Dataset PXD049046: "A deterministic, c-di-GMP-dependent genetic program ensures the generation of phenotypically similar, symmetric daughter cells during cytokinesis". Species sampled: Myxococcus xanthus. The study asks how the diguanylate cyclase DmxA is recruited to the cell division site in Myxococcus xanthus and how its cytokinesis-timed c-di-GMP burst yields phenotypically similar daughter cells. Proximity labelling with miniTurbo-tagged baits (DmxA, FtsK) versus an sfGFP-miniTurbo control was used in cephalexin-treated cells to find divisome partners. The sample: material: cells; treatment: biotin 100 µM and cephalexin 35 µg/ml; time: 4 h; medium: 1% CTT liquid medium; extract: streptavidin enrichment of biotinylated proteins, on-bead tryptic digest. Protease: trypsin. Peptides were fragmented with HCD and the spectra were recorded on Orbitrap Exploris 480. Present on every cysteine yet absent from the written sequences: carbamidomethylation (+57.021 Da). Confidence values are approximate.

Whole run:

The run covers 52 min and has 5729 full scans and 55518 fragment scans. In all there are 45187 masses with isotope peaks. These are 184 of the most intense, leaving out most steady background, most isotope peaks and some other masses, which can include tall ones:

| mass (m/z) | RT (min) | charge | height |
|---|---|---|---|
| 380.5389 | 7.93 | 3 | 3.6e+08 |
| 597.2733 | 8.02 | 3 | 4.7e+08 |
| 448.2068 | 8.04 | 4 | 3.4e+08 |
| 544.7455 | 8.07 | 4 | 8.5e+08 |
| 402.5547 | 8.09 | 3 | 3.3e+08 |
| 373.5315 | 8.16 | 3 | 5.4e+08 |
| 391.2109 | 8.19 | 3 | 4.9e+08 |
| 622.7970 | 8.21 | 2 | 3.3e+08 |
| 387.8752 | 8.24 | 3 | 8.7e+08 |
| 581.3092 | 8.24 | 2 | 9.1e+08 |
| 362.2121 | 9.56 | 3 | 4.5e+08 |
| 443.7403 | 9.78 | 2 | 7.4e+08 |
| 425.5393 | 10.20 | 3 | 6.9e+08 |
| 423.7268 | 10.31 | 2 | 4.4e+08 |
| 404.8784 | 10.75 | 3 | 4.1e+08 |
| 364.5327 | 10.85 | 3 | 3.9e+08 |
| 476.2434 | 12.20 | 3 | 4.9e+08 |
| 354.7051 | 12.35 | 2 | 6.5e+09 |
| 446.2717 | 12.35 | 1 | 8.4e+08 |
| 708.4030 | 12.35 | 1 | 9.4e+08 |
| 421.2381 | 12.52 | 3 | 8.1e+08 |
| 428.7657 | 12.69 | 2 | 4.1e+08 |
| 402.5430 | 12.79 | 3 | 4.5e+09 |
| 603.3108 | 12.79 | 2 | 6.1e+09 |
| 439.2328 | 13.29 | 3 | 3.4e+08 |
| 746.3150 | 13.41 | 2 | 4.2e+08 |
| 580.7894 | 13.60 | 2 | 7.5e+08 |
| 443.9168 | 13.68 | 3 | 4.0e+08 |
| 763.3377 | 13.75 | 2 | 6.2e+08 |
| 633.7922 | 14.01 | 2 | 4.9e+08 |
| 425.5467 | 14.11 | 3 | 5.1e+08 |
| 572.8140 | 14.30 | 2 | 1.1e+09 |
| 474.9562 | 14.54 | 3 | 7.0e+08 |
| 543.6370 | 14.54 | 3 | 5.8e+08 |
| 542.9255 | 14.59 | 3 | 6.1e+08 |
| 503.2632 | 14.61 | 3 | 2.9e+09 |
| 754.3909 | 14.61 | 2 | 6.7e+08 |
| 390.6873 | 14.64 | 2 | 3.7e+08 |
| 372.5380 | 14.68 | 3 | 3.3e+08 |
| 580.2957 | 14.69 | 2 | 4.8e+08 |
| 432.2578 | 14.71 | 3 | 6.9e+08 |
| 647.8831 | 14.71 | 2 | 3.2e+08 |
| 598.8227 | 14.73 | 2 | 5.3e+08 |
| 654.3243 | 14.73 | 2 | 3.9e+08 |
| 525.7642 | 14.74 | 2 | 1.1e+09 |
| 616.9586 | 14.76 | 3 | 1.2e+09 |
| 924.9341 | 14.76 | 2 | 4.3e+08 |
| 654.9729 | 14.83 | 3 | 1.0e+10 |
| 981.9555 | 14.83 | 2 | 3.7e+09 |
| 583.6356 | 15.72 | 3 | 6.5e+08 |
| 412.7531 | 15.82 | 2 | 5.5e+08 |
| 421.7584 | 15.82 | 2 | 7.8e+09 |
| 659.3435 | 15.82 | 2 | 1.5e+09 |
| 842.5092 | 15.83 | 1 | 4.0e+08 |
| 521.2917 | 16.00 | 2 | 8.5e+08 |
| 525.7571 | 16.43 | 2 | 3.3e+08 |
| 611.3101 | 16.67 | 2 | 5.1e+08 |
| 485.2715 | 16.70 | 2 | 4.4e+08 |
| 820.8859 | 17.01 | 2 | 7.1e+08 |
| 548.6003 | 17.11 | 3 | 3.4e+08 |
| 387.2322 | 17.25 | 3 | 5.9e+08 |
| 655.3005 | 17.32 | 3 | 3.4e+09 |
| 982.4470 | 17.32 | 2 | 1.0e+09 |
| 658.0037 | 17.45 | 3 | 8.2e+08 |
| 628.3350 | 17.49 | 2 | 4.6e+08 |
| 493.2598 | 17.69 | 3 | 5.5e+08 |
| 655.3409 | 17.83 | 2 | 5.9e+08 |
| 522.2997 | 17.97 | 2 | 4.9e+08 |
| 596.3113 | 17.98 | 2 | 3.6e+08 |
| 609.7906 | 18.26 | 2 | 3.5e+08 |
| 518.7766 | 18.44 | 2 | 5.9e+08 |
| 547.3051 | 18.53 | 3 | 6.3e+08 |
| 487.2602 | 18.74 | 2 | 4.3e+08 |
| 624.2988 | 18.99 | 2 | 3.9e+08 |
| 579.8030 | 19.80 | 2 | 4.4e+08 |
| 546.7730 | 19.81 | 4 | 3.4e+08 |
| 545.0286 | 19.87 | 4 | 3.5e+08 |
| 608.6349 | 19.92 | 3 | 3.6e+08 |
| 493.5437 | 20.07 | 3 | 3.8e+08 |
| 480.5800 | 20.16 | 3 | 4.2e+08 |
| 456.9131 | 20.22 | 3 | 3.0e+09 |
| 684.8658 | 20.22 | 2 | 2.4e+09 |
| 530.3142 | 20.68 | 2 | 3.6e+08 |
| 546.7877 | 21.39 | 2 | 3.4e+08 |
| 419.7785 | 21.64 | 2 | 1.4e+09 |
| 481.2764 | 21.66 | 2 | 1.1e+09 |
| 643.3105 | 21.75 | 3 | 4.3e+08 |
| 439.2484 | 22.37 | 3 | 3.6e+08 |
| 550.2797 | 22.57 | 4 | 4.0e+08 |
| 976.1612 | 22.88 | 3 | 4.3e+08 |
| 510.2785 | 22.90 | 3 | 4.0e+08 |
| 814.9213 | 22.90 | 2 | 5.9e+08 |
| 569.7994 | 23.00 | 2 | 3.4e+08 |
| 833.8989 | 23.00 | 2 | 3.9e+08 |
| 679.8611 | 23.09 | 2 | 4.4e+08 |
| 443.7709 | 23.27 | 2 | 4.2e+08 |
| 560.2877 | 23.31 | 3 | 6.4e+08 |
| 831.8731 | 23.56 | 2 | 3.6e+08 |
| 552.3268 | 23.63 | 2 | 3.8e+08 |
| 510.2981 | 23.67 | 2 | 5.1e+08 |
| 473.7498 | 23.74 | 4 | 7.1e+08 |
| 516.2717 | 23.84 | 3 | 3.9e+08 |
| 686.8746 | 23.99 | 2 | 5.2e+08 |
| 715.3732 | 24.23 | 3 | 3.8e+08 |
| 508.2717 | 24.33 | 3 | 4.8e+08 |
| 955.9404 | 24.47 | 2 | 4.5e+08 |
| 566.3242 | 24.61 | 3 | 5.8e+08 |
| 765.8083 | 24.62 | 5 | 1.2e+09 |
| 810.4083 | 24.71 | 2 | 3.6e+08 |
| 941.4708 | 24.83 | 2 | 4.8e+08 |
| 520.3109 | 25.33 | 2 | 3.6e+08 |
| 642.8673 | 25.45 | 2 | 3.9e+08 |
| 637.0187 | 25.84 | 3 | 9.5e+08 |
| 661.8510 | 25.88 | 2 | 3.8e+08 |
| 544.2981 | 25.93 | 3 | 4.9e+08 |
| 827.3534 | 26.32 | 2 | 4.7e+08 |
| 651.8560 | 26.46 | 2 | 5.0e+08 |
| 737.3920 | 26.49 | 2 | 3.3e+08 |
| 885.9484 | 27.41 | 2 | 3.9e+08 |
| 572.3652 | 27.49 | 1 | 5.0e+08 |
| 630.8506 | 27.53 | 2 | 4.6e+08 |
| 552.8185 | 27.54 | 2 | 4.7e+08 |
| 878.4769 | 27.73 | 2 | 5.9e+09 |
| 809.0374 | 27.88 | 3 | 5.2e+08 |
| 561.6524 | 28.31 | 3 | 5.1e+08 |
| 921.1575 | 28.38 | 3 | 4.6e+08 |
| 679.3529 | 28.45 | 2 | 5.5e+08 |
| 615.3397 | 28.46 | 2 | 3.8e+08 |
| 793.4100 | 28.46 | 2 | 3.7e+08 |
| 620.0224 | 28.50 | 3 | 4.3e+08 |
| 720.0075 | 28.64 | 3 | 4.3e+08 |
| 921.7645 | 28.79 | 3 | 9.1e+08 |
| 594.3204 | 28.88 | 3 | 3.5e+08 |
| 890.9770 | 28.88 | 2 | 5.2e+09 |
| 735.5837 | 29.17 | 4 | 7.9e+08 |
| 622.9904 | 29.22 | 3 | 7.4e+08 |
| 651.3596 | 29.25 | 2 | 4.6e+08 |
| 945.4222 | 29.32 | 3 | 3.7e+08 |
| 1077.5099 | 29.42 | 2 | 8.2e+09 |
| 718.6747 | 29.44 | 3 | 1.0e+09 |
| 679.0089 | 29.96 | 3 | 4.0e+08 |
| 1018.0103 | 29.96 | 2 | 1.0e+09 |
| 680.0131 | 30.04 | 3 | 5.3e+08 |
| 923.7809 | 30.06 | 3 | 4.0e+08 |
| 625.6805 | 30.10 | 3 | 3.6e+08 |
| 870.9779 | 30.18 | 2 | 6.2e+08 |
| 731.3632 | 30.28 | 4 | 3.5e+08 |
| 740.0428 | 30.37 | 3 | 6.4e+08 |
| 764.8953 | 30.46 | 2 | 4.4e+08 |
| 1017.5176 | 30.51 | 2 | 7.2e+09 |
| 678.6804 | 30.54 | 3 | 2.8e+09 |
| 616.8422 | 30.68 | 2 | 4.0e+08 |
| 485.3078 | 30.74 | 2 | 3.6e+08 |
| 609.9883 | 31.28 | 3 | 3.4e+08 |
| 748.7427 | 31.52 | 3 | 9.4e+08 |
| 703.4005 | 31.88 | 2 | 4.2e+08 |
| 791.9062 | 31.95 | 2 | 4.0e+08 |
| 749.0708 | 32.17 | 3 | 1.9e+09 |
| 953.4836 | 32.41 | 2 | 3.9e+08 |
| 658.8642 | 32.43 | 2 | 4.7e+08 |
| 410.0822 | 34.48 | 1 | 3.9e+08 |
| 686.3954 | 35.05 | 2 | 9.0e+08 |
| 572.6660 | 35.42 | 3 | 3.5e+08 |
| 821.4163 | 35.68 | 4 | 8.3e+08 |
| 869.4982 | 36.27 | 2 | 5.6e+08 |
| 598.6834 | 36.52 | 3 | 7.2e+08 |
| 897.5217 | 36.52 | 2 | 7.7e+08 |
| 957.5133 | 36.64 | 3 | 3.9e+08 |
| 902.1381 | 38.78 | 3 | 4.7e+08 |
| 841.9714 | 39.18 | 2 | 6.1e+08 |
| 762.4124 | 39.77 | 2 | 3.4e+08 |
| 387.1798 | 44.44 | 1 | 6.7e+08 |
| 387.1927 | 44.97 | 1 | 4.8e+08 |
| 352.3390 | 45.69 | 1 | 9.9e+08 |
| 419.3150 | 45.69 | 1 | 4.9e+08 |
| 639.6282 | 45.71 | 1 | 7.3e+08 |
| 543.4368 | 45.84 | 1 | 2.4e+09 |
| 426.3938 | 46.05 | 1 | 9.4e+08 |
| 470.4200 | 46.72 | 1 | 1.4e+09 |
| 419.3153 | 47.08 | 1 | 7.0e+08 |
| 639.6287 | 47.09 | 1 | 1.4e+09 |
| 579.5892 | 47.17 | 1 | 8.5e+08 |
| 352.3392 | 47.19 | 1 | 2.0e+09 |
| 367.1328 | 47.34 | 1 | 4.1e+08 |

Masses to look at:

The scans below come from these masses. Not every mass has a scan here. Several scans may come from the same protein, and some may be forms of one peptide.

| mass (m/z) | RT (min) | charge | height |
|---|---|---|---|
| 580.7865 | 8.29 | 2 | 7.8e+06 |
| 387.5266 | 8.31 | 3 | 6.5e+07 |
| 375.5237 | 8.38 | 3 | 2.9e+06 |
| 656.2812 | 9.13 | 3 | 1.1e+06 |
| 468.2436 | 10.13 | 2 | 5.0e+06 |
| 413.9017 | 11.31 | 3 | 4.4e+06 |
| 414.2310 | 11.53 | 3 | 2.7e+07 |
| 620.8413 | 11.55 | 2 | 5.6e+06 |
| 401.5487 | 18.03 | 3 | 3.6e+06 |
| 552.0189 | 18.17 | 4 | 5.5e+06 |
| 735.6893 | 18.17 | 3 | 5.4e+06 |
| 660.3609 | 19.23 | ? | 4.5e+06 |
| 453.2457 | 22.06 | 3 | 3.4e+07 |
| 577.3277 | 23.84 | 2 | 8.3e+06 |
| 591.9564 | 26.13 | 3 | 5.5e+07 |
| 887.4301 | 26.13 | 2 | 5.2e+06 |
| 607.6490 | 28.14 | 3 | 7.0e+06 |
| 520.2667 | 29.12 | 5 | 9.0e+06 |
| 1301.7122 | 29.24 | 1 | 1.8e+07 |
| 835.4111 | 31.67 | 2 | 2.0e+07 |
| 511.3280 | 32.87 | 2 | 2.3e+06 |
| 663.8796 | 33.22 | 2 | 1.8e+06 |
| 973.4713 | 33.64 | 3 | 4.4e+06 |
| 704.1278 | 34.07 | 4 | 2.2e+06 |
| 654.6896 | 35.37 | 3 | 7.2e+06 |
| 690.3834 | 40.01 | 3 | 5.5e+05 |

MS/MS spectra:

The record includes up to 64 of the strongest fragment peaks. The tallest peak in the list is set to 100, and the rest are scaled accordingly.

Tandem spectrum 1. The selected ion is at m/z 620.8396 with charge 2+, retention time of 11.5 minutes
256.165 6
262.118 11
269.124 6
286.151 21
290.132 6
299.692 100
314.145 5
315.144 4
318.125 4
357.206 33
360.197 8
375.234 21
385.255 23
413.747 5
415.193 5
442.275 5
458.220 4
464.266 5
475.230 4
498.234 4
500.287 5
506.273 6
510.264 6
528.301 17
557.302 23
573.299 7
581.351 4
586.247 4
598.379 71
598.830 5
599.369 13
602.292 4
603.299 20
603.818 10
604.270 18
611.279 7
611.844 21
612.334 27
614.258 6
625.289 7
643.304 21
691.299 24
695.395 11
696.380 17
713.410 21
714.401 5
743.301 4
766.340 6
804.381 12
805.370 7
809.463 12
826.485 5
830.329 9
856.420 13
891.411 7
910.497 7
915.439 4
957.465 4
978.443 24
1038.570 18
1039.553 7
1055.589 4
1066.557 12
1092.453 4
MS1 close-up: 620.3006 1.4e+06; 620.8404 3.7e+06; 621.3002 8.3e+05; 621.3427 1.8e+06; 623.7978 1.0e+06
Assigned peaks:
- 385.255: y3
- 598.379: y5
- 713.410: y6
- 357.206: y6(2+)
- 826.485: y7
- 413.747: y7(2+)
- 464.266: y8(2+)
- 1055.589: y10
- 528.301: y10(2+)
- 314.145: b4
- 415.193: b5
- 643.304: b7
- 856.420: b9
- 1066.557: b11
- 581.351: y5-NH3
- 696.380: y6-NH3
- 809.463: y7-NH3
- 910.497: y8-NH3
- 1038.570: y10-NH3
- 510.264: b6-H2O
- 625.289: b7-H2O
- 286.151: a4
- 611.844: p-H2O(2+)
- 612.334: p-NH3(2+)
Leading candidate: GQGATLN[+0.9840]GRPLR - very strong

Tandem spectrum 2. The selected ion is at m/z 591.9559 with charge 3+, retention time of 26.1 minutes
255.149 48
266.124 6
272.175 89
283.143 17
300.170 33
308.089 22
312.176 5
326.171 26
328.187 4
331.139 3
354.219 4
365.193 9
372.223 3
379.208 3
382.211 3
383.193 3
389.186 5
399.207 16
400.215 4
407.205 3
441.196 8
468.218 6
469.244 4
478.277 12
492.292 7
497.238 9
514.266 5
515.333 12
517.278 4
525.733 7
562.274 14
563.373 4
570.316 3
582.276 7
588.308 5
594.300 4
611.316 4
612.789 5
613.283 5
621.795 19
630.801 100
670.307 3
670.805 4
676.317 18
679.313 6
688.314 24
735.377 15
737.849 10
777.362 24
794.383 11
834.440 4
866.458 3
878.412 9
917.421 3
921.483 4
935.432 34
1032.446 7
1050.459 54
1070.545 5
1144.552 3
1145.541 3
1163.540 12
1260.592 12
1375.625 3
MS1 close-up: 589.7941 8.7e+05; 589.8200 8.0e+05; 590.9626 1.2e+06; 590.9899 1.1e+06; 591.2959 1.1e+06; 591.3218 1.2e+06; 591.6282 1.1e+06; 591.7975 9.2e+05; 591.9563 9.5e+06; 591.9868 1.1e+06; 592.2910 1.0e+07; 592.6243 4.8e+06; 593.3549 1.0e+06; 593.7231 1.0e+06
Assigned peaks:
- 312.176: y2
- 399.207: y3
- 562.274: y4
- 676.317: y5
- 777.362: y6
- 389.186: y6(2+)
- 878.412: y7
- 935.432: y8
- 468.218: y8(2+)
- 1050.459: y9
- 525.733: y9(2+)
- 1163.540: y10
- 582.276: y10(2+)
- 1260.592: y11
- 630.801: y11(2+)
- 1375.625: y12
- 688.314: y12(2+)
- 737.849: y13(2+)
- 794.383: y14(2+)
- 300.170: b2
- 514.266: b4
- 611.316: b5
- 917.421: y8-H2O
- 1032.446: y9-H2O
- 1145.541: y10-H2O
- 621.795: y11-H2O(2+)
- 679.313: y12-H2O(2+)
- 272.175: a2
- 326.171: internal DPL
- 328.187: internal LVD
- 383.193: internal PLDG
- 441.196: internal DPLD
Leading candidate: WLVDPLDGTTNYSHR - very strong

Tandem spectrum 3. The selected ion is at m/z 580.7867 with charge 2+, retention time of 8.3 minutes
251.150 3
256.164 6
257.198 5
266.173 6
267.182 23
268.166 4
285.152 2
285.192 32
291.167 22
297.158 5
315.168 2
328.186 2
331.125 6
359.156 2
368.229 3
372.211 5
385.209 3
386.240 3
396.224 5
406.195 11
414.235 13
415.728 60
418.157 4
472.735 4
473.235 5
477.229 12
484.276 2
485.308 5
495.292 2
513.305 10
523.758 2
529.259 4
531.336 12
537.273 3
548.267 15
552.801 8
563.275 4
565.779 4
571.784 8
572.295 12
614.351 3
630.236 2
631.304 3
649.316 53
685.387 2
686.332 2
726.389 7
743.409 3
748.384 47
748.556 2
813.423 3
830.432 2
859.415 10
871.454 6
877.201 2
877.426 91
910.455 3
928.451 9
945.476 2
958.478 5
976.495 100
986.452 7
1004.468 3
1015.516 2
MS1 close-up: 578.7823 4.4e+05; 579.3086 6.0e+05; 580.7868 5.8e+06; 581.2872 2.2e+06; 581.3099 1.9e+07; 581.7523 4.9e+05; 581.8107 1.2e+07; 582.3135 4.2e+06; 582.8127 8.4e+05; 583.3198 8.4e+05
Assigned peaks:
- 531.336: y4
- 743.409: y6
- 372.211: y6(2+)
- 415.728: y7(2+)
- 945.476: y8
- 473.235: y8(2+)
- 537.273: y9(2+)
- 331.125: b3
- 418.157: b4
- 630.236: b6
- 986.452: b9
- 315.168: y5-NH3(2+)
- 726.389: y6-NH3
- 813.423: y7-NH3
- 928.451: y8-NH3
- 571.784: p-H2O(2+)
Leading candidate: SQDSPDSLRR - very strong
Likely interfering peptide: GKVEVTAADGSK (2+, m/z 581.31): b3 285.192, y3 291.167, y4 406.195, b4 414.235, y5 477.229, b5 513.305, y6 548.267, b6 614.351, y7 649.316, b7 685.387, y8 748.384, b9 871.454, y9 877.426, y10 976.495

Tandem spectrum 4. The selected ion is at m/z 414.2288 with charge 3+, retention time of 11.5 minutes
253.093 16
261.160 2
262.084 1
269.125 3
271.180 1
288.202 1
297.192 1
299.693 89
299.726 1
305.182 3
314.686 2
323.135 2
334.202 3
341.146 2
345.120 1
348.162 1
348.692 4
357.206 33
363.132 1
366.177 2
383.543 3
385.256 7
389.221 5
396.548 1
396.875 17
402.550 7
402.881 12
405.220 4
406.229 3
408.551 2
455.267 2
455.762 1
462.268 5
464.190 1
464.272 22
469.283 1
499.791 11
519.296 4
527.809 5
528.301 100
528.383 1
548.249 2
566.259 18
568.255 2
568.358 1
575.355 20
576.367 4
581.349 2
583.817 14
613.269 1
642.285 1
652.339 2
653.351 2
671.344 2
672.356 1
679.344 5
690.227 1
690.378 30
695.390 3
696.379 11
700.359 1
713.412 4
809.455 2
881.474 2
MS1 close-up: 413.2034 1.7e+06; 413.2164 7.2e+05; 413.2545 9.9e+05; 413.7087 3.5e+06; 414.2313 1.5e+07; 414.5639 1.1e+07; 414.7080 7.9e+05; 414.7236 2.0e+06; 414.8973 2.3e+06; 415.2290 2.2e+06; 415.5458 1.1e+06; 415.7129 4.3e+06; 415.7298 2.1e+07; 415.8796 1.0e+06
The same neutral mass as scan 1, in a different charge state and at about the same time. Shared peaks include that scan's y3, y6(2+), y8(2+) and y10(2+).
Assigned peaks:
- 288.202: y2
- 385.256: y3
- 271.180: y4(2+)
- 299.693: y5(2+)
- 357.206: y6(2+)
- 464.272: y8(2+)
- 499.791: y9(2+)
- 528.301: y10(2+)
- 581.349: y5-NH3
- 696.379: y6-NH3
- 348.692: y6-NH3(2+)
- 809.455: y7-NH3
- 455.267: y8-H2O(2+)
- 455.762: y8-NH3(2+)
- 519.296: y10-H2O(2+)
- 583.817: y11-NH3(2+)
- 408.551: p-NH3(3+)
Leading candidate: GQGATLN[+0.9840]GRPLR - very strong

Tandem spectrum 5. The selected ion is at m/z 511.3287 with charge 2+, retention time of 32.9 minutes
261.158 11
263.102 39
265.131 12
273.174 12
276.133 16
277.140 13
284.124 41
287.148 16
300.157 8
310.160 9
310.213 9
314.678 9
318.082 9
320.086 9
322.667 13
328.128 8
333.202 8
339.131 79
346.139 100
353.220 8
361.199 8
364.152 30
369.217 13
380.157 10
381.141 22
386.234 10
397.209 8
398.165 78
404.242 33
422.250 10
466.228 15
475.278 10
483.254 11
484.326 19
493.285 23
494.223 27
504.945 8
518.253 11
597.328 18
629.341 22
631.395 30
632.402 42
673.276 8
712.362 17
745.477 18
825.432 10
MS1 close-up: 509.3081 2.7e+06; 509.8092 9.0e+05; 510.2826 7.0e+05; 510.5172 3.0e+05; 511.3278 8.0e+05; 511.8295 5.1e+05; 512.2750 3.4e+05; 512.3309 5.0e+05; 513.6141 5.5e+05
Assigned peaks: no assignments
Leading candidate: no reliable match

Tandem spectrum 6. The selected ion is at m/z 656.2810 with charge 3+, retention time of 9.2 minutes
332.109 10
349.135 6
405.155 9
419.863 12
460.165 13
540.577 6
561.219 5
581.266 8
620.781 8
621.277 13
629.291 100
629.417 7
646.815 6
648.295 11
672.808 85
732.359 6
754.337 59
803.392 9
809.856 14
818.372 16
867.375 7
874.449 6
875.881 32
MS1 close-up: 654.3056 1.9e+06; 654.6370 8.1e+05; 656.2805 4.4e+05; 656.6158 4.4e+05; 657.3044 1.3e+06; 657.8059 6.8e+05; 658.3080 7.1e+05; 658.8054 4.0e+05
Assigned peaks:
- 629.291: y11(2+)
- 672.808: y12(2+)
- 754.337: y13(2+)
- 818.372: y14(2+)
- 875.881: y15(2+)
- 332.109: b3
- 460.165: b4
- 620.781: y11-NH3(2+)
- 809.856: y14-NH3(2+)
- 867.375: y15-NH3(2+)
- 621.277: y11-NH3(2+) 13C
Leading candidate: SEDQYSPGGQTNCRPDR - strong

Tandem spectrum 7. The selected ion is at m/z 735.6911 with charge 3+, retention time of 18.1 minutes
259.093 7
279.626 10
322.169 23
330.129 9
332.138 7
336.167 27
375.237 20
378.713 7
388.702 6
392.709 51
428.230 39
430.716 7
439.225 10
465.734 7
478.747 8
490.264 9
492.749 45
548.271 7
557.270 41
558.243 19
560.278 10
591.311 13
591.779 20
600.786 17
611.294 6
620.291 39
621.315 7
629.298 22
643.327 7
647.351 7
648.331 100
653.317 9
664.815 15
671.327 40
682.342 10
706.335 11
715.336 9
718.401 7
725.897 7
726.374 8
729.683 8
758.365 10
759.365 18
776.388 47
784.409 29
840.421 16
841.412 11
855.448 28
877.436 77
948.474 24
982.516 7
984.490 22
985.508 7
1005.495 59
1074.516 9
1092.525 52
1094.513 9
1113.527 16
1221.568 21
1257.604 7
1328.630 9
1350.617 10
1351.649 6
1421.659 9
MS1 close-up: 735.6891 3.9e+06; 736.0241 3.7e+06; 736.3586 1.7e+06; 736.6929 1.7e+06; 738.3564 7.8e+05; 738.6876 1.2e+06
Assigned peaks:
- 375.237: y3
- 490.264: y4
- 591.311: y5
- 648.331: y6
- 776.388: y7
- 388.702: y7(2+)
- 877.436: y8
- 439.225: y8(2+)
- 948.474: y9
- 1005.495: y10
- 1092.525: y11
- 1221.568: y12
- 611.294: y12(2+)
- 1350.617: y13
- 1421.659: y14
- 558.243: b5
- 279.626: b5(2+)
- 671.327: b6
- 336.167: b6(2+)
- 784.409: b7
- 392.709: b7(2+)
- 855.448: b8
- 428.230: b8(2+)
- 984.490: b9
- 492.749: b9(2+)
- 1113.527: b10
- 557.270: b10(2+)
- 600.786: b11(2+)
- 629.298: b12(2+)
- 1328.630: b13
- 664.815: b13(2+)
- 715.336: b14(2+)
- 759.365: y7-NH3
- 430.716: y8-NH3(2+)
- 465.734: y9-H2O(2+)
- 1074.516: y11-H2O
- 332.138: b3-H2O
- 653.317: b6-H2O
- 548.271: b10-H2O(2+)
- 591.779: b11-H2O(2+)
- 620.291: b12-H2O(2+)
- 706.335: b14-H2O(2+)
- 729.683: p-H2O(3+)
- 259.093: internal EE
- 330.129: internal AEE
- 647.351: internal PDHAIL
Leading candidate: HPDHAILAEESGATQGTDSLR - very strong

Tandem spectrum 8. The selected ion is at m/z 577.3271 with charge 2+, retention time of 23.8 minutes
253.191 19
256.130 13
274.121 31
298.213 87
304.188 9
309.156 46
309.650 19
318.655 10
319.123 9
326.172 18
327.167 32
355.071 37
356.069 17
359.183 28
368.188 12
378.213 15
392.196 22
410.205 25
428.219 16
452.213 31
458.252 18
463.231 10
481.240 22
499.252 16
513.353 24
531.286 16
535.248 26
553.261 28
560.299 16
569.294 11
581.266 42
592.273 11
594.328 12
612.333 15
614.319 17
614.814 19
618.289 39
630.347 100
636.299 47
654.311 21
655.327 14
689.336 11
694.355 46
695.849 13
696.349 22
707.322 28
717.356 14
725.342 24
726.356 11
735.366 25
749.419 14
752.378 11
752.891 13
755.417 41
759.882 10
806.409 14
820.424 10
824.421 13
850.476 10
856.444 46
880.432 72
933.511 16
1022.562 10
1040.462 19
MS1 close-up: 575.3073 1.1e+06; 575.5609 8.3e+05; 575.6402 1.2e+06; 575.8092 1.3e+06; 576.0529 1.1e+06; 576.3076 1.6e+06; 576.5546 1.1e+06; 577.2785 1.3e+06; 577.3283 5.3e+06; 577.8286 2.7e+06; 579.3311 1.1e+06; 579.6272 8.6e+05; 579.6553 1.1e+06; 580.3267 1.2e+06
Assigned peaks:
- 304.188: y3
- 630.347: y7
- 856.444: y9
- 298.213: b3
- 749.419: b8
- 850.476: b9
- 1022.562: b11
- 612.333: y7-H2O
- 933.511: b10-H2O
- 326.172: internal VPE
- 327.167: internal PGAT
- 428.219: internal PGATT
- 452.213: internal PEPGA
- 499.252: internal PGATTA
- 553.261: internal PEPGAT
Leading candidate: VVVPEPGATTAL - strong

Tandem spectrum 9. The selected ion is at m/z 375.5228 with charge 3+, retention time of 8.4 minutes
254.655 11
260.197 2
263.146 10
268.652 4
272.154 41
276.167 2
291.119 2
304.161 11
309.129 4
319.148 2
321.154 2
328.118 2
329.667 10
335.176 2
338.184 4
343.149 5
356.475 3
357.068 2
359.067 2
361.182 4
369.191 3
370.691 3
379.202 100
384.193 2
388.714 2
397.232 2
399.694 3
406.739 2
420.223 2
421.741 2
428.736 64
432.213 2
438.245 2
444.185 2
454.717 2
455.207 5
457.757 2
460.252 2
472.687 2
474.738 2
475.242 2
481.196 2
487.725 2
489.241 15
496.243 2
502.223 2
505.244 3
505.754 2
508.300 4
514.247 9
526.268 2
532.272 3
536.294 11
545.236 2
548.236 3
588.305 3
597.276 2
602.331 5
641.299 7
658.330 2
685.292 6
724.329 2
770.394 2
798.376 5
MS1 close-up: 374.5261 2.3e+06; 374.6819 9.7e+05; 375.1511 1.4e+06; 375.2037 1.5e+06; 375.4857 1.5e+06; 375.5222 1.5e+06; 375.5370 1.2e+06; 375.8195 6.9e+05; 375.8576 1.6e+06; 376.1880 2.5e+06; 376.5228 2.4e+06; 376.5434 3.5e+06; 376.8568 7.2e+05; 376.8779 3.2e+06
Assigned peaks: no assignments
Leading candidate: none found

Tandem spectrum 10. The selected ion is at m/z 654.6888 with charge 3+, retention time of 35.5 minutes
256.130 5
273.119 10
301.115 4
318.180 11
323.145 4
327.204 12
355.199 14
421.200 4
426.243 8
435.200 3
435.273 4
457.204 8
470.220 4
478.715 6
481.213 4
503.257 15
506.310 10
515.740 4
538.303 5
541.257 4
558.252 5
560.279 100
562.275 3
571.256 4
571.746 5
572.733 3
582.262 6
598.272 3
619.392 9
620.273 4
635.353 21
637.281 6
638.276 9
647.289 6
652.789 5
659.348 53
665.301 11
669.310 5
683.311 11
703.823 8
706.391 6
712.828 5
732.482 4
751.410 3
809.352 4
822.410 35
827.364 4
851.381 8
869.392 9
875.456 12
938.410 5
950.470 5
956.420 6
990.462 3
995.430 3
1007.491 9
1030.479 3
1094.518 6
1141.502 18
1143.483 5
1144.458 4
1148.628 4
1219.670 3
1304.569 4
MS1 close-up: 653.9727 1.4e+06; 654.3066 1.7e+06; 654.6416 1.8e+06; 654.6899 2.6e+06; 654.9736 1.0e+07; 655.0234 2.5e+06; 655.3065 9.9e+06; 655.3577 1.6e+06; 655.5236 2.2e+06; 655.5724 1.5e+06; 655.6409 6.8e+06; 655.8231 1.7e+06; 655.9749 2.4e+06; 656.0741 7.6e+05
Assigned peaks:
- 435.273: y3
- 506.310: y4
- 619.392: y5
- 732.482: y6
- 1148.628: y10
- 1219.670: y11
- 875.456: y16(2+)
Leading candidate: LVTDADKASEEALLAFIR - strong

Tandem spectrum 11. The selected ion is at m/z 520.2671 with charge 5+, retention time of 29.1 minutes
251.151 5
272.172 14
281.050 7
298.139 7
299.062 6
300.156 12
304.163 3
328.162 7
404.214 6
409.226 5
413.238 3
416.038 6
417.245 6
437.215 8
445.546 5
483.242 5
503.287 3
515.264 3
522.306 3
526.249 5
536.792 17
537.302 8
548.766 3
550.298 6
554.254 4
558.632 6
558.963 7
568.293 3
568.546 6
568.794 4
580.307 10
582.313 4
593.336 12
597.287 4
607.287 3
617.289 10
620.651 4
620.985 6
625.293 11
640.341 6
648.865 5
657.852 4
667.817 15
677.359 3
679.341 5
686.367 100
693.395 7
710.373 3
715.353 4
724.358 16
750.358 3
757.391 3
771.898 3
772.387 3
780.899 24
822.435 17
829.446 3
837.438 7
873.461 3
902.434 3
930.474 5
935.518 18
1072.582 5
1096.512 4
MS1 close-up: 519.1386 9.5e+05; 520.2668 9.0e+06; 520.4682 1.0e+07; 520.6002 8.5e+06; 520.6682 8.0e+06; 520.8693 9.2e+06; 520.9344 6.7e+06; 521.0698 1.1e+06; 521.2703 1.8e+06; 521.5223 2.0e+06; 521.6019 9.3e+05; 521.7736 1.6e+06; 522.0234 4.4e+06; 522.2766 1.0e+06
Assigned peaks:
- 404.214: y4
- 503.287: y5
- 640.341: y6
- 902.434: y8
- 1096.512: y10
- 548.766: y10(2+)
- 617.289: y11(2+)
- 667.817: y12(2+)
- 445.546: y12(3+)
- 724.358: y13(2+)
- 483.242: y13(3+)
- 780.899: y14(2+)
- 837.438: y15(2+)
- 558.632: y15(3+)
- 582.313: y16(3+)
- 930.474: y17(2+)
- 620.651: y17(3+)
- 757.391: y21(3+)
- 328.162: b4
- 554.254: b6
- 625.293: b7
- 715.353: y13-H2O(2+)
- 771.898: y14-H2O(2+)
- 772.387: y14-NH3(2+)
- 607.287: b7-H2O
- 298.139: internal PEA
- 300.156: internal ALD
- 413.238: internal LDAI
- 526.249: internal PEALD
- 597.287: internal PEALDA
- 558.963: y15(3+) 13C
- 620.985: y17(3+) 13C
Leading candidate: GAAQPEALDAILLTHGHFDHVGEAK - very strong
Likely interfering peptide: GMGELHLEIYIER (3+, m/z 520.60): y2 304.163, y3 417.245, y4 580.307, y5 693.395, y6 822.435, y7 935.518, y8 1072.582

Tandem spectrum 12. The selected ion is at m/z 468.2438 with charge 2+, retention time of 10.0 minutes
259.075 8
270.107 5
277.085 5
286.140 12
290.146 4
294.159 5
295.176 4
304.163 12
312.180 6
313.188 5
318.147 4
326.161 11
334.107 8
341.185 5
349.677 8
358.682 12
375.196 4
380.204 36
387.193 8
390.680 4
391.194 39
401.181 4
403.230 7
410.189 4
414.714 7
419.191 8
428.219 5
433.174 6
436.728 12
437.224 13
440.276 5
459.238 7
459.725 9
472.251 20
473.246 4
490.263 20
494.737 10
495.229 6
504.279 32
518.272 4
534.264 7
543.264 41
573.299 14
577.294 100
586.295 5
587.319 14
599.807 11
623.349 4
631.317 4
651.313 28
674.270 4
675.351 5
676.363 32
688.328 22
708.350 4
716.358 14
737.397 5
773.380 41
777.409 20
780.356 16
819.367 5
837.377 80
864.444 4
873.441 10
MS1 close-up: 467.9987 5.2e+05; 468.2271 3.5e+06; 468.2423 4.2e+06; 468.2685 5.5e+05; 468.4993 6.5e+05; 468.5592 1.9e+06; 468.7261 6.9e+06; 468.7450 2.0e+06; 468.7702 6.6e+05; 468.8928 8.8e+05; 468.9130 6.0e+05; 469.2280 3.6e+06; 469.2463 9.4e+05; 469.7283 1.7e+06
Assigned peaks:
- 290.146: y2
- 403.230: y3
- 490.263: y4
- 577.294: y5
- 676.363: y6
- 777.409: y7
- 864.444: y8
- 472.251: y4-H2O
- 380.204: y7-H2O(2+)
- 341.185: b4-H2O
- 459.238: p-H2O(2+)
- 459.725: p-NH3(2+)
Leading candidate: ASTVSSLDR - very strong
Likely interfering peptide: VGEM[+15.9949]ISER (2+, m/z 468.73): b3 286.140, y2 304.163, y3 391.194, b4 433.174, y4 504.279, y5 651.313, y6 780.356, y7 837.377

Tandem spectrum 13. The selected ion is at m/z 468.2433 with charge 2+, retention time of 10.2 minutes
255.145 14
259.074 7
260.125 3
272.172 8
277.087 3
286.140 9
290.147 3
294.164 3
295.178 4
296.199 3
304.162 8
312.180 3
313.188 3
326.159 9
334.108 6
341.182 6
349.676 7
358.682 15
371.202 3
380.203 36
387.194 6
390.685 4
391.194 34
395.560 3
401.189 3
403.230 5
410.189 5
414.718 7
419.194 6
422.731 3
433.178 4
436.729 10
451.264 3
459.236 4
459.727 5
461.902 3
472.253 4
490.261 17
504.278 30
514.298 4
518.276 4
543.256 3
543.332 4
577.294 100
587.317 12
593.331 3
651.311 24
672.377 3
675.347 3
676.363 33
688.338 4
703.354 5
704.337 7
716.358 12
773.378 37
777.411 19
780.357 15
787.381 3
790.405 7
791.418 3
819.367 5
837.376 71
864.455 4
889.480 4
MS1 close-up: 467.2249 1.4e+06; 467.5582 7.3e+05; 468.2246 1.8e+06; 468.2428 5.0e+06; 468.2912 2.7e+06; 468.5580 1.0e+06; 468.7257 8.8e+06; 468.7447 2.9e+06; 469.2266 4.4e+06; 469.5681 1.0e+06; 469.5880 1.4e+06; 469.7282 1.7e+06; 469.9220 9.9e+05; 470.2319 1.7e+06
Same precursor as scan 12 and at about the same time. Shared peaks include scan 12's y2, y3, y4, y5, y6 and y7.
Assigned peaks:
- 290.147: y2
- 403.230: y3
- 490.261: y4
- 577.294: y5
- 676.363: y6
- 777.411: y7
- 260.125: b3
- 472.253: y4-H2O
- 380.203: y7-H2O(2+)
- 341.182: b4-H2O
- 459.236: p-H2O(2+)
- 459.727: p-NH3(2+)
Leading candidate: ASTVSSLDR - very strong
Likely interfering peptide: VGEM[+15.9949]ISER (2+, m/z 468.73): b3 286.140, y2 304.162, y3 391.194, b4 433.178, y4 504.278, y5 651.311, y6 780.357, y7 837.376

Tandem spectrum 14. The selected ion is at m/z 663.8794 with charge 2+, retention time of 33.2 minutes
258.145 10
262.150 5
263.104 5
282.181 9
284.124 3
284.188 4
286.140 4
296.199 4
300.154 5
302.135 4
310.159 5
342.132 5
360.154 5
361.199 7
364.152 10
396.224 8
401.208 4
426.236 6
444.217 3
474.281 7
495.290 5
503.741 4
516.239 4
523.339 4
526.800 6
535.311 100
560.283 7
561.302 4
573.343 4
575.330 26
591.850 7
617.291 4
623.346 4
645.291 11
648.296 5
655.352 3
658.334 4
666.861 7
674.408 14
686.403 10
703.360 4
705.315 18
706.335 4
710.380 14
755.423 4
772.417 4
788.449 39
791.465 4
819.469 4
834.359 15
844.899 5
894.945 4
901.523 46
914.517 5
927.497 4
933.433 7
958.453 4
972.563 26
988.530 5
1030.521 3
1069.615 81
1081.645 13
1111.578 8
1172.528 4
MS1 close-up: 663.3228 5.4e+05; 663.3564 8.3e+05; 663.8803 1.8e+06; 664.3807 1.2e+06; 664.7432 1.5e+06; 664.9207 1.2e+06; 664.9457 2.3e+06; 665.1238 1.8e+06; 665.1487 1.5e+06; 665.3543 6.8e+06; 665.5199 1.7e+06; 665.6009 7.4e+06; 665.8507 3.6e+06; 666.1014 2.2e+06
Assigned peaks:
- 361.199: y2
- 474.281: y3
- 575.330: y4
- 788.449: y6
- 901.523: y7
- 972.563: y8
- 1069.615: y9
- 535.311: y9(2+)
- 591.850: y10(2+)
- 258.145: b3
- 426.236: b5
- 526.800: y9-NH3(2+)
- 282.181: internal LPA
- 396.224: internal PALN
- 495.290: internal PALNV
Leading candidate: SGLPALNVTLWR - very strong

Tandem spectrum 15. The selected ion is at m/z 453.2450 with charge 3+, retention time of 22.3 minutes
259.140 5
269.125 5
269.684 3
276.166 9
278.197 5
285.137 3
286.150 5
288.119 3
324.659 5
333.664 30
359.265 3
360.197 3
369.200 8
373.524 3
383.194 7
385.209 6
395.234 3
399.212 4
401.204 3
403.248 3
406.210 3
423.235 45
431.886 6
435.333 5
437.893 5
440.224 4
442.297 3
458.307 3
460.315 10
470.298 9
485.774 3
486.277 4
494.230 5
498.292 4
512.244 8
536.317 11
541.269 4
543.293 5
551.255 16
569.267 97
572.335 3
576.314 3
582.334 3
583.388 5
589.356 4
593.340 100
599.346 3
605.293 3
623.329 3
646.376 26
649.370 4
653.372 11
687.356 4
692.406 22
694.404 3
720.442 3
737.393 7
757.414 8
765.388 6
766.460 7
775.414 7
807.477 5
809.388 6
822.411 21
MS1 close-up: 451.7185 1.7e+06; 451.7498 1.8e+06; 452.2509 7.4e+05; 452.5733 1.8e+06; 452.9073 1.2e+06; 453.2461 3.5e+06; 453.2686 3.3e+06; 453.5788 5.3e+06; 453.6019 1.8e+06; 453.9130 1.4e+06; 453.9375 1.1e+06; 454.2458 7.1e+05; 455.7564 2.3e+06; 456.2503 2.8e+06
Assigned peaks:
- 276.166: y2
- 423.235: y3
- 536.317: y4
- 593.340: y5
- 692.406: y6
- 395.234: y7(2+)
- 286.150: b2
- 512.244: b4
- 569.267: b5
- 285.137: b5(2+)
- 333.664: b6(2+)
- 765.388: b7
- 383.194: b7(2+)
- 822.411: b8
- 259.140: y2-NH3
- 406.210: y3-NH3
- 576.314: y5-NH3
- 269.125: b2-NH3
- 494.230: b4-H2O
- 551.255: b5-H2O
- 324.659: b6-H2O(2+)
- 541.269: a5
- 737.393: a7
- 440.224: internal RPEG
Leading candidate: ERPEGPVGLFTR - very strong
Likely interfering peptide: LKVELEGETIVK (3+, m/z 453.27): y3 359.265, y4 460.315, b4 470.298, y5 589.356, y6 646.376, y7 775.414

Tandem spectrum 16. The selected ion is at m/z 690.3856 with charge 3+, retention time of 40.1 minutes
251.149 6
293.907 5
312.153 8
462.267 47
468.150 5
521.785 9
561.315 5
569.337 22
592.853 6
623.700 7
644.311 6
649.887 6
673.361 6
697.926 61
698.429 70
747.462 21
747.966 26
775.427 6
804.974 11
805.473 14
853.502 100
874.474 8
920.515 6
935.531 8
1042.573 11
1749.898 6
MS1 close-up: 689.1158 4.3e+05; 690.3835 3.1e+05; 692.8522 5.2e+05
Assigned peaks:
- 592.853: y11(2+)
- 697.926: y13(2+)
- 747.462: y14(2+)
- 804.974: y15(2+)
- 853.502: y16(2+)
- 569.337: y16(3+)
- 312.153: internal PDV
- 698.429: y13(2+) 13C
- 747.966: y14(2+) 13C
- 805.473: y15(2+) 13C
Leading candidate: EAYPDVPIILGGIEASLRR - strong

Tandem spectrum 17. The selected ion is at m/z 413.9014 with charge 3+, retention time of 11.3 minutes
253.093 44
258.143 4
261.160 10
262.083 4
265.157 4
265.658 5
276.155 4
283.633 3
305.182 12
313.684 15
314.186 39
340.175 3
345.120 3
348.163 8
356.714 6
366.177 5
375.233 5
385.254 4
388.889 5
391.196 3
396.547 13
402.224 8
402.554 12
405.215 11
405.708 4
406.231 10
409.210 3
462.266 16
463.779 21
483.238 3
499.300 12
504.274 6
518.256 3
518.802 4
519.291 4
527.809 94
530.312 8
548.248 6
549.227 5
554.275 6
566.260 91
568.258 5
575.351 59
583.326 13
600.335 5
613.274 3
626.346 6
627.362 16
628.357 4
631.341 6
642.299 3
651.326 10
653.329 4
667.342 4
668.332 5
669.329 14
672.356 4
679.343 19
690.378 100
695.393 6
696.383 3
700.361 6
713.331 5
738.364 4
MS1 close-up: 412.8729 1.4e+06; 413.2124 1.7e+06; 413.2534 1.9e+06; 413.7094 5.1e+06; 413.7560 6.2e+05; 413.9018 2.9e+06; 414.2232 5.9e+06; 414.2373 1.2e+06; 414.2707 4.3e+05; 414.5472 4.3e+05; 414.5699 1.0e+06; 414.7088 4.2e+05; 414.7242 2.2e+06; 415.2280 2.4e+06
Compared with scan 4, this peptide measures about 0.98 Da lighter. Shared peaks include scan 4's y3. Shifted by that mass, divided by the ion's charge: scan 4's y6(2+) to 356.714, y8(2+) to 463.779, y9(2+) to 499.300, y10(2+) to 527.809.
Assigned peaks:
- 385.254: y3
- 356.714: y6(2+)
- 463.779: y8(2+)
- 499.300: y9(2+)
- 527.809: y10(2+)
- 695.393: y6-NH3
- 518.802: y10-H2O(2+)
- 519.291: y10-NH3(2+)
- 583.326: y11-NH3(2+)
Leading candidate: GQGATLNGRPLR - strong
Likely interfering peptide: HDLSSLR (2+, m/z 414.22): b2 253.093, b3 366.177, y3 375.233, y4 462.266, y5 575.351, b6 653.329, y6 690.378

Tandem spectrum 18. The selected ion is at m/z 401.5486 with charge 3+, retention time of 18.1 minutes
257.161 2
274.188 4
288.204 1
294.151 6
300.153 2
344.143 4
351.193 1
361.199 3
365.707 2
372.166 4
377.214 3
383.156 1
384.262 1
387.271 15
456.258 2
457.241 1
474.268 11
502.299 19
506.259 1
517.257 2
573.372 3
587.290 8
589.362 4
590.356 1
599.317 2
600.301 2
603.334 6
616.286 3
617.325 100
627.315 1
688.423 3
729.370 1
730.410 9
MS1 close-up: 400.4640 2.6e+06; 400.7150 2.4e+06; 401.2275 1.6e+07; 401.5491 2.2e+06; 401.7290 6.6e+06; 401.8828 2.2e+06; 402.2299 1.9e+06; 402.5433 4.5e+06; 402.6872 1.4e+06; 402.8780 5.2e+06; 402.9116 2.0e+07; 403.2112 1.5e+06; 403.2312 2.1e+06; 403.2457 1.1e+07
Assigned peaks:
- 377.214: y3
- 474.268: y4
- 372.166: b3
- 616.286: b5
- 729.370: b6
- 456.258: y4-H2O
- 457.241: y4-NH3
Leading candidate: YAHPFLPTTR - strong
Likely interfering peptide: ALDDLVR (2+, m/z 401.23): y2 274.188, b3 300.153, y3 387.271, y4 502.299, y5 617.325, y6 730.410

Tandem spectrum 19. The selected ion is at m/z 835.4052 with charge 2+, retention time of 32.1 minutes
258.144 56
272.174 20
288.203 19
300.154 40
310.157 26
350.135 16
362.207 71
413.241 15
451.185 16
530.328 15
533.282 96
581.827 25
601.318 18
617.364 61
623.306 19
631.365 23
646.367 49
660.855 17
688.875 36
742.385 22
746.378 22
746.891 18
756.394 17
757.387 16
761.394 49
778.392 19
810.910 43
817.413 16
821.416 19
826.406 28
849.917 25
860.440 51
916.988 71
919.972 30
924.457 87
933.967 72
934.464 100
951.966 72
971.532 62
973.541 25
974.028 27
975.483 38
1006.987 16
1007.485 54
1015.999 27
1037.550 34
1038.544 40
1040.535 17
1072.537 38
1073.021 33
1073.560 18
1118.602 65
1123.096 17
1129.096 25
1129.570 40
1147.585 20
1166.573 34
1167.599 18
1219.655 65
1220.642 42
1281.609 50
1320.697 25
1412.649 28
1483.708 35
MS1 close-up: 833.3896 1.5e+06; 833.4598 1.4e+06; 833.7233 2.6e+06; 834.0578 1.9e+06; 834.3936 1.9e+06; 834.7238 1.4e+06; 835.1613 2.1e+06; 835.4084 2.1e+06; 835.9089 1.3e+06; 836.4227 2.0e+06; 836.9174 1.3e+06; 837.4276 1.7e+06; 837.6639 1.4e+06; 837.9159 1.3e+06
Assigned peaks:
- 533.282: y4
- 646.367: y5
- 761.394: y6
- 924.457: y7
- 1037.550: y8
- 1166.573: y9
- 1281.609: y10
- 1412.649: y11
- 258.144: b3
Leading candidate: SVAMDELYDLPFNR - strong

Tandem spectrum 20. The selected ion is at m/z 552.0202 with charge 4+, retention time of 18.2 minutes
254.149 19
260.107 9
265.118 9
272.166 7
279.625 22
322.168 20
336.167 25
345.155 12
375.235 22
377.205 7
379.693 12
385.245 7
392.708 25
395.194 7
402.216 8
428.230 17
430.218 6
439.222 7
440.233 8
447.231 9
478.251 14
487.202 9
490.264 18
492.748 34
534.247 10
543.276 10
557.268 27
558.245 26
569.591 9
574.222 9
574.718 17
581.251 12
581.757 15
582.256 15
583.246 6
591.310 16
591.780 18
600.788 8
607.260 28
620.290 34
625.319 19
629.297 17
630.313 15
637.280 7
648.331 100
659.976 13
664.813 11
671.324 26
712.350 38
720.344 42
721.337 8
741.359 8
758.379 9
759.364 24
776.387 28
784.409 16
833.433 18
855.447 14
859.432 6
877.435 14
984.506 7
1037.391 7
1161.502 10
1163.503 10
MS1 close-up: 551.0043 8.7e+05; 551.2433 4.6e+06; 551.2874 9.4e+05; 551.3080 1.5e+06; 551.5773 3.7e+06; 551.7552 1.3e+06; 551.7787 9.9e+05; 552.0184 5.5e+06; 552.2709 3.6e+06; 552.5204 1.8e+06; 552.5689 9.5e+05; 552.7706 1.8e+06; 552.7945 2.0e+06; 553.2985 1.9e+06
Same neutral mass as scan 7, at another charge and at about the same time. Shared peaks include scan 7's b13(2+), y3, y4, y5, y6, y7, y8 and y8(2+).
Assigned peaks:
- 375.235: y3
- 490.264: y4
- 591.310: y5
- 648.331: y6
- 776.387: y7
- 877.435: y8
- 439.222: y8(2+)
- 487.202: b4
- 558.245: b5
- 279.625: b5(2+)
- 671.324: b6
- 336.167: b6(2+)
- 784.409: b7
- 392.708: b7(2+)
- 855.447: b8
- 428.230: b8(2+)
- 492.748: b9(2+)
- 557.268: b10(2+)
- 600.788: b11(2+)
- 629.297: b12(2+)
- 664.813: b13(2+)
- 630.313: y6-H2O
- 758.379: y7-H2O
- 759.364: y7-NH3
- 379.693: y7-H2O(2+)
- 859.432: y8-H2O
- 430.218: y8-H2O(2+)
- 591.780: b11-H2O(2+)
- 620.290: b12-H2O(2+)
Leading candidate: HPDHAILAEESGATQGTDSLR - very strong
Likely interfering peptide: ASLLLCGNTR (2+, m/z 552.79): b4 385.245, y4 447.231, y5 607.260, y6 720.344, y7 833.433

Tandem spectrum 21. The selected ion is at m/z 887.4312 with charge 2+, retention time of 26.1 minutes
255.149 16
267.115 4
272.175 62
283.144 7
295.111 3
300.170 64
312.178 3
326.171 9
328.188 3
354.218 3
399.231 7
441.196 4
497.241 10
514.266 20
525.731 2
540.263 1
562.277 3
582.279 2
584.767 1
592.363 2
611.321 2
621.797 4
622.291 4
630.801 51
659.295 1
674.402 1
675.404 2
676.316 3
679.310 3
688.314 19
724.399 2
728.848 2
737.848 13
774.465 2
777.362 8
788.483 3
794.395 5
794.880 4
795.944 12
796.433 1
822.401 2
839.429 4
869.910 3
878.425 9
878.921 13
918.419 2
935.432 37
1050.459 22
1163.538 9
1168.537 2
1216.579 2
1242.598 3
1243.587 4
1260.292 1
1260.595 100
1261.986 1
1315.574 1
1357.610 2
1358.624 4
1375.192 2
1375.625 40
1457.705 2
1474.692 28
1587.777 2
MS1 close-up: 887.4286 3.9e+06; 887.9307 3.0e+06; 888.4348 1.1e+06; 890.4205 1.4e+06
The same neutral mass as scan 2, in a different charge state and at about the same time. The peaks in common include scan 2's y10, y10(2+), y11, y11(2+), y12, y12(2+), y13(2+) and y14(2+).
Assigned peaks:
- 312.178: y2
- 562.277: y4
- 676.316: y5
- 777.362: y6
- 935.432: y8
- 1050.459: y9
- 525.731: y9(2+)
- 1163.538: y10
- 582.279: y10(2+)
- 1260.595: y11
- 630.801: y11(2+)
- 1375.625: y12
- 688.314: y12(2+)
- 1474.692: y13
- 737.848: y13(2+)
- 1587.777: y14
- 794.395: y14(2+)
- 300.170: b2
- 514.266: b4
- 611.321: b5
- 724.399: b6
- 839.429: b7
- 659.295: y5-NH3
- 621.797: y11-H2O(2+)
- 622.291: y11-NH3(2+)
- 1357.610: y12-H2O
- 679.310: y12-H2O(2+)
- 728.848: y13-H2O(2+)
- 1358.624: b12-NH3
- 272.175: a2
- 878.921: p-NH3(2+)
- 326.171: internal DPL
- 328.188: internal LVD
- 441.196: internal DPLD
Leading candidate: WLVDPLDGTTNYSHR - very strong

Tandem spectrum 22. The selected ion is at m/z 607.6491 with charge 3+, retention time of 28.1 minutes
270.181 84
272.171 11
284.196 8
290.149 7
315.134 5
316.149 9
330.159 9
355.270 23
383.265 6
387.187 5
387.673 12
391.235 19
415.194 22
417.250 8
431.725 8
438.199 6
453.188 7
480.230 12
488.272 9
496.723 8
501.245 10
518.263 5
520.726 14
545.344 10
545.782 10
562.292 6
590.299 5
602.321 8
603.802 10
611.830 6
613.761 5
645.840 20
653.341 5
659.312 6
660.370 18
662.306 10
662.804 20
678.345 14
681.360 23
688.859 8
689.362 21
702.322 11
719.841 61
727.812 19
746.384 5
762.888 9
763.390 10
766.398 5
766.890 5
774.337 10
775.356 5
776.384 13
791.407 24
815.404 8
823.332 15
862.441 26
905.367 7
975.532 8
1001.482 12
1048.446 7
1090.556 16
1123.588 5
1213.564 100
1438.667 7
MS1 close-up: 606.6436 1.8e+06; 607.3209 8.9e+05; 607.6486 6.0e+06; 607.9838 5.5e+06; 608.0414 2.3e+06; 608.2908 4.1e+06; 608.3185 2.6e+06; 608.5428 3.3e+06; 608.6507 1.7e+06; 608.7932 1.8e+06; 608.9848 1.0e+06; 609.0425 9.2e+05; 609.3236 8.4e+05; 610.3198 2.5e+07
Assigned peaks:
- 391.235: y3
- 678.345: y6
- 815.404: y7
- 1001.482: y8
- 501.245: y8(2+)
- 1213.564: y10
- 1438.667: y12
- 719.841: y12(2+)
- 776.384: y13(2+)
- 270.181: b3
- 383.265: b4
- 662.306: y11-H2O(2+)
- 662.804: y11-NH3(2+)
- 355.270: a4
- 284.196: internal GLL
- 438.199: internal PQPD
Leading candidate: VGLLPQPDWHSAEPFK - strong

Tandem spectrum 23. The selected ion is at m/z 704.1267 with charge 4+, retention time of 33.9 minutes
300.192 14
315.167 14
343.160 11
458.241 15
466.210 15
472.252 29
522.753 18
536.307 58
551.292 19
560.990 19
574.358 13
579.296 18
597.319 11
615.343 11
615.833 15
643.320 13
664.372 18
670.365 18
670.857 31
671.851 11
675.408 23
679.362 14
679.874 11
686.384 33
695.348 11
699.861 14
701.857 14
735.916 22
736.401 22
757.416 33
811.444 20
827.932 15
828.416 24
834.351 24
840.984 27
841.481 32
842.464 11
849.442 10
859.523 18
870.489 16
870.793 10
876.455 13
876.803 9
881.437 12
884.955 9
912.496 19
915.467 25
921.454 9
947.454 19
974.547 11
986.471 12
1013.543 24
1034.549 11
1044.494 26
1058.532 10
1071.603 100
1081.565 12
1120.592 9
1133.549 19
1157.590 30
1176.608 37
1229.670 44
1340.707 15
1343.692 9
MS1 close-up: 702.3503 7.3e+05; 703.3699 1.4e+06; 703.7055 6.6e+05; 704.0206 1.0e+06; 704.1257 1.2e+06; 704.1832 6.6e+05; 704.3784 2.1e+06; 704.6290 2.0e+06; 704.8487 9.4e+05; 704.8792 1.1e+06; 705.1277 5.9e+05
Assigned peaks:
- 574.358: y5
- 675.408: y6
- 859.523: y8
- 974.547: y9
- 1071.603: y10
- 536.307: y10(2+)
- 1229.670: y12
- 615.343: y12(2+)
- 679.362: y13(2+)
- 735.916: y14(2+)
- 840.984: y16(2+)
- 560.990: y16(3+)
- 876.455: y24(3+)
- 300.192: b3
- 828.416: b7
- 986.471: b9
- 1133.549: b10
- 1343.692: b12
- 1120.592: b21(2+)
- 1340.707: y13-NH3
- 670.365: y13-H2O(2+)
- 670.857: y13-NH3(2+)
- 699.861: p-NH3(4+)
- 841.481: y16(2+) 13C
Leading candidate: SVIPMHYGTFPLLQGTPDALTGELKK - very strong
Likely interfering peptide: TMYTTFLASAFR (2+, m/z 704.85): y5 551.292, y7 811.444, y8 912.496, y9 1013.543, y10 1176.608

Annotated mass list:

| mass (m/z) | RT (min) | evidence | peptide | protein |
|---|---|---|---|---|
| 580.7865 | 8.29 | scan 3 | SQDSPDSLRR | Inositol-1-monophosphatase (A0A7Y4IQC2) |
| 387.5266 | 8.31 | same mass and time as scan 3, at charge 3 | SQDSPDSLRR | Inositol-1-monophosphatase (A0A7Y4IQC2) |
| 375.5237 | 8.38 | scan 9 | not assigned | - |
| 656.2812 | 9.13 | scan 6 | SEDQYSPGGQTNCRPDR | Radical SAM domain protein (Q1D120) |
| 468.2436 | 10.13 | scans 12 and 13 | ASTVSSLDR | Inositol-1-monophosphatase (A0A7Y4IQC2) |
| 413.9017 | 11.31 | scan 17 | GQGATLNGRPLR | Inositol-1-monophosphatase (A0A7Y4IQC2) |
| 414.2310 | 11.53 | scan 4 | GQGATLN[+0.9840]GRPLR | Inositol-1-monophosphatase (A0A7Y4IQC2) |
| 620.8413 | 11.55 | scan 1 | GQGATLN[+0.9840]GRPLR | Inositol-1-monophosphatase (A0A7Y4IQC2) |
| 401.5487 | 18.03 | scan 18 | YAHPFLPTTR | Radical SAM domain protein (Q1D120) |
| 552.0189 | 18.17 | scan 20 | HPDHAILAEESGATQGTDSLR | Inositol-1-monophosphatase (A0A7Y4IQC2) |
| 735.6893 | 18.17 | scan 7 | HPDHAILAEESGATQGTDSLR | Inositol-1-monophosphatase (A0A7Y4IQC2) |
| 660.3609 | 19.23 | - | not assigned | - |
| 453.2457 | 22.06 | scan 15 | ERPEGPVGLFTR | Inositol-1-monophosphatase (A0A7Y4IQC2) |
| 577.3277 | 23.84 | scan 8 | VVVPEPGATTAL | MXAN_1394 |
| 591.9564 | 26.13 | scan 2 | WLVDPLDGTTNYSHR | Inositol-1-monophosphatase (A0A7Y4IQC2) |
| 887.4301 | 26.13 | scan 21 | WLVDPLDGTTNYSHR | Inositol-1-monophosphatase (A0A7Y4IQC2) |
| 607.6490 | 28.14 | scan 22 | VGLLPQPDWHSAEPFK | Radical SAM domain protein (Q1D120) |
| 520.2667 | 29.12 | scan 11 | GAAQPEALDAILLTHGHFDHVGEAK | MXAN_1394 |
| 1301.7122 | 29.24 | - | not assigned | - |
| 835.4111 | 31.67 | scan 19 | SVAMDELYDLPFNR | Radical SAM domain protein (Q1D120) |
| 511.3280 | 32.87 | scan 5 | not assigned | - |
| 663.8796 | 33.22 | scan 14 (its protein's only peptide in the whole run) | SGLPALNVTLWR | Peptidase M36 (A0AAE6G0A7) (rests on one peptide) |
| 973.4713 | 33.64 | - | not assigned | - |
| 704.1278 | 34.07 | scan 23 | SVIPMHYGTFPLLQGTPDALTGELKK | MXAN_1394 |
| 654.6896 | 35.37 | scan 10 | LVTDADKASEEALLAFIR | Inositol-1-monophosphatase (A0A7Y4IQC2) |
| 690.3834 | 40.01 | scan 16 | EAYPDVPIILGGIEASLRR | Radical SAM domain protein (Q1D120) |

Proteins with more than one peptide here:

- Scans 1, 2, 3, 4, 7, 10, 12, 13, 15, 17, 20 and 21: 7 peptides of Inositol-1-monophosphatase (HNV28_34535, A0A7Y4IQC2). These scans cover residues 2-11, 42-59, 62-97, 132-152 and 165-176 of its 273 residues.
- Scans 6, 16, 18, 19 and 22: 5 peptides of Radical SAM domain protein (MXAN_5510, Q1D120). These scans cover residues 7-16, 59-74, 105-121, 132-150 and 296-309 of its 671 residues.
- Scans 8, 11 and 23: 3 peptides of UPF0173 metal-dependent hydrolase MXAN_1394 (MXAN_1394, Q1DCH2). These scans cover residues 81-105, 236-261 and 268-279 of its 279 residues.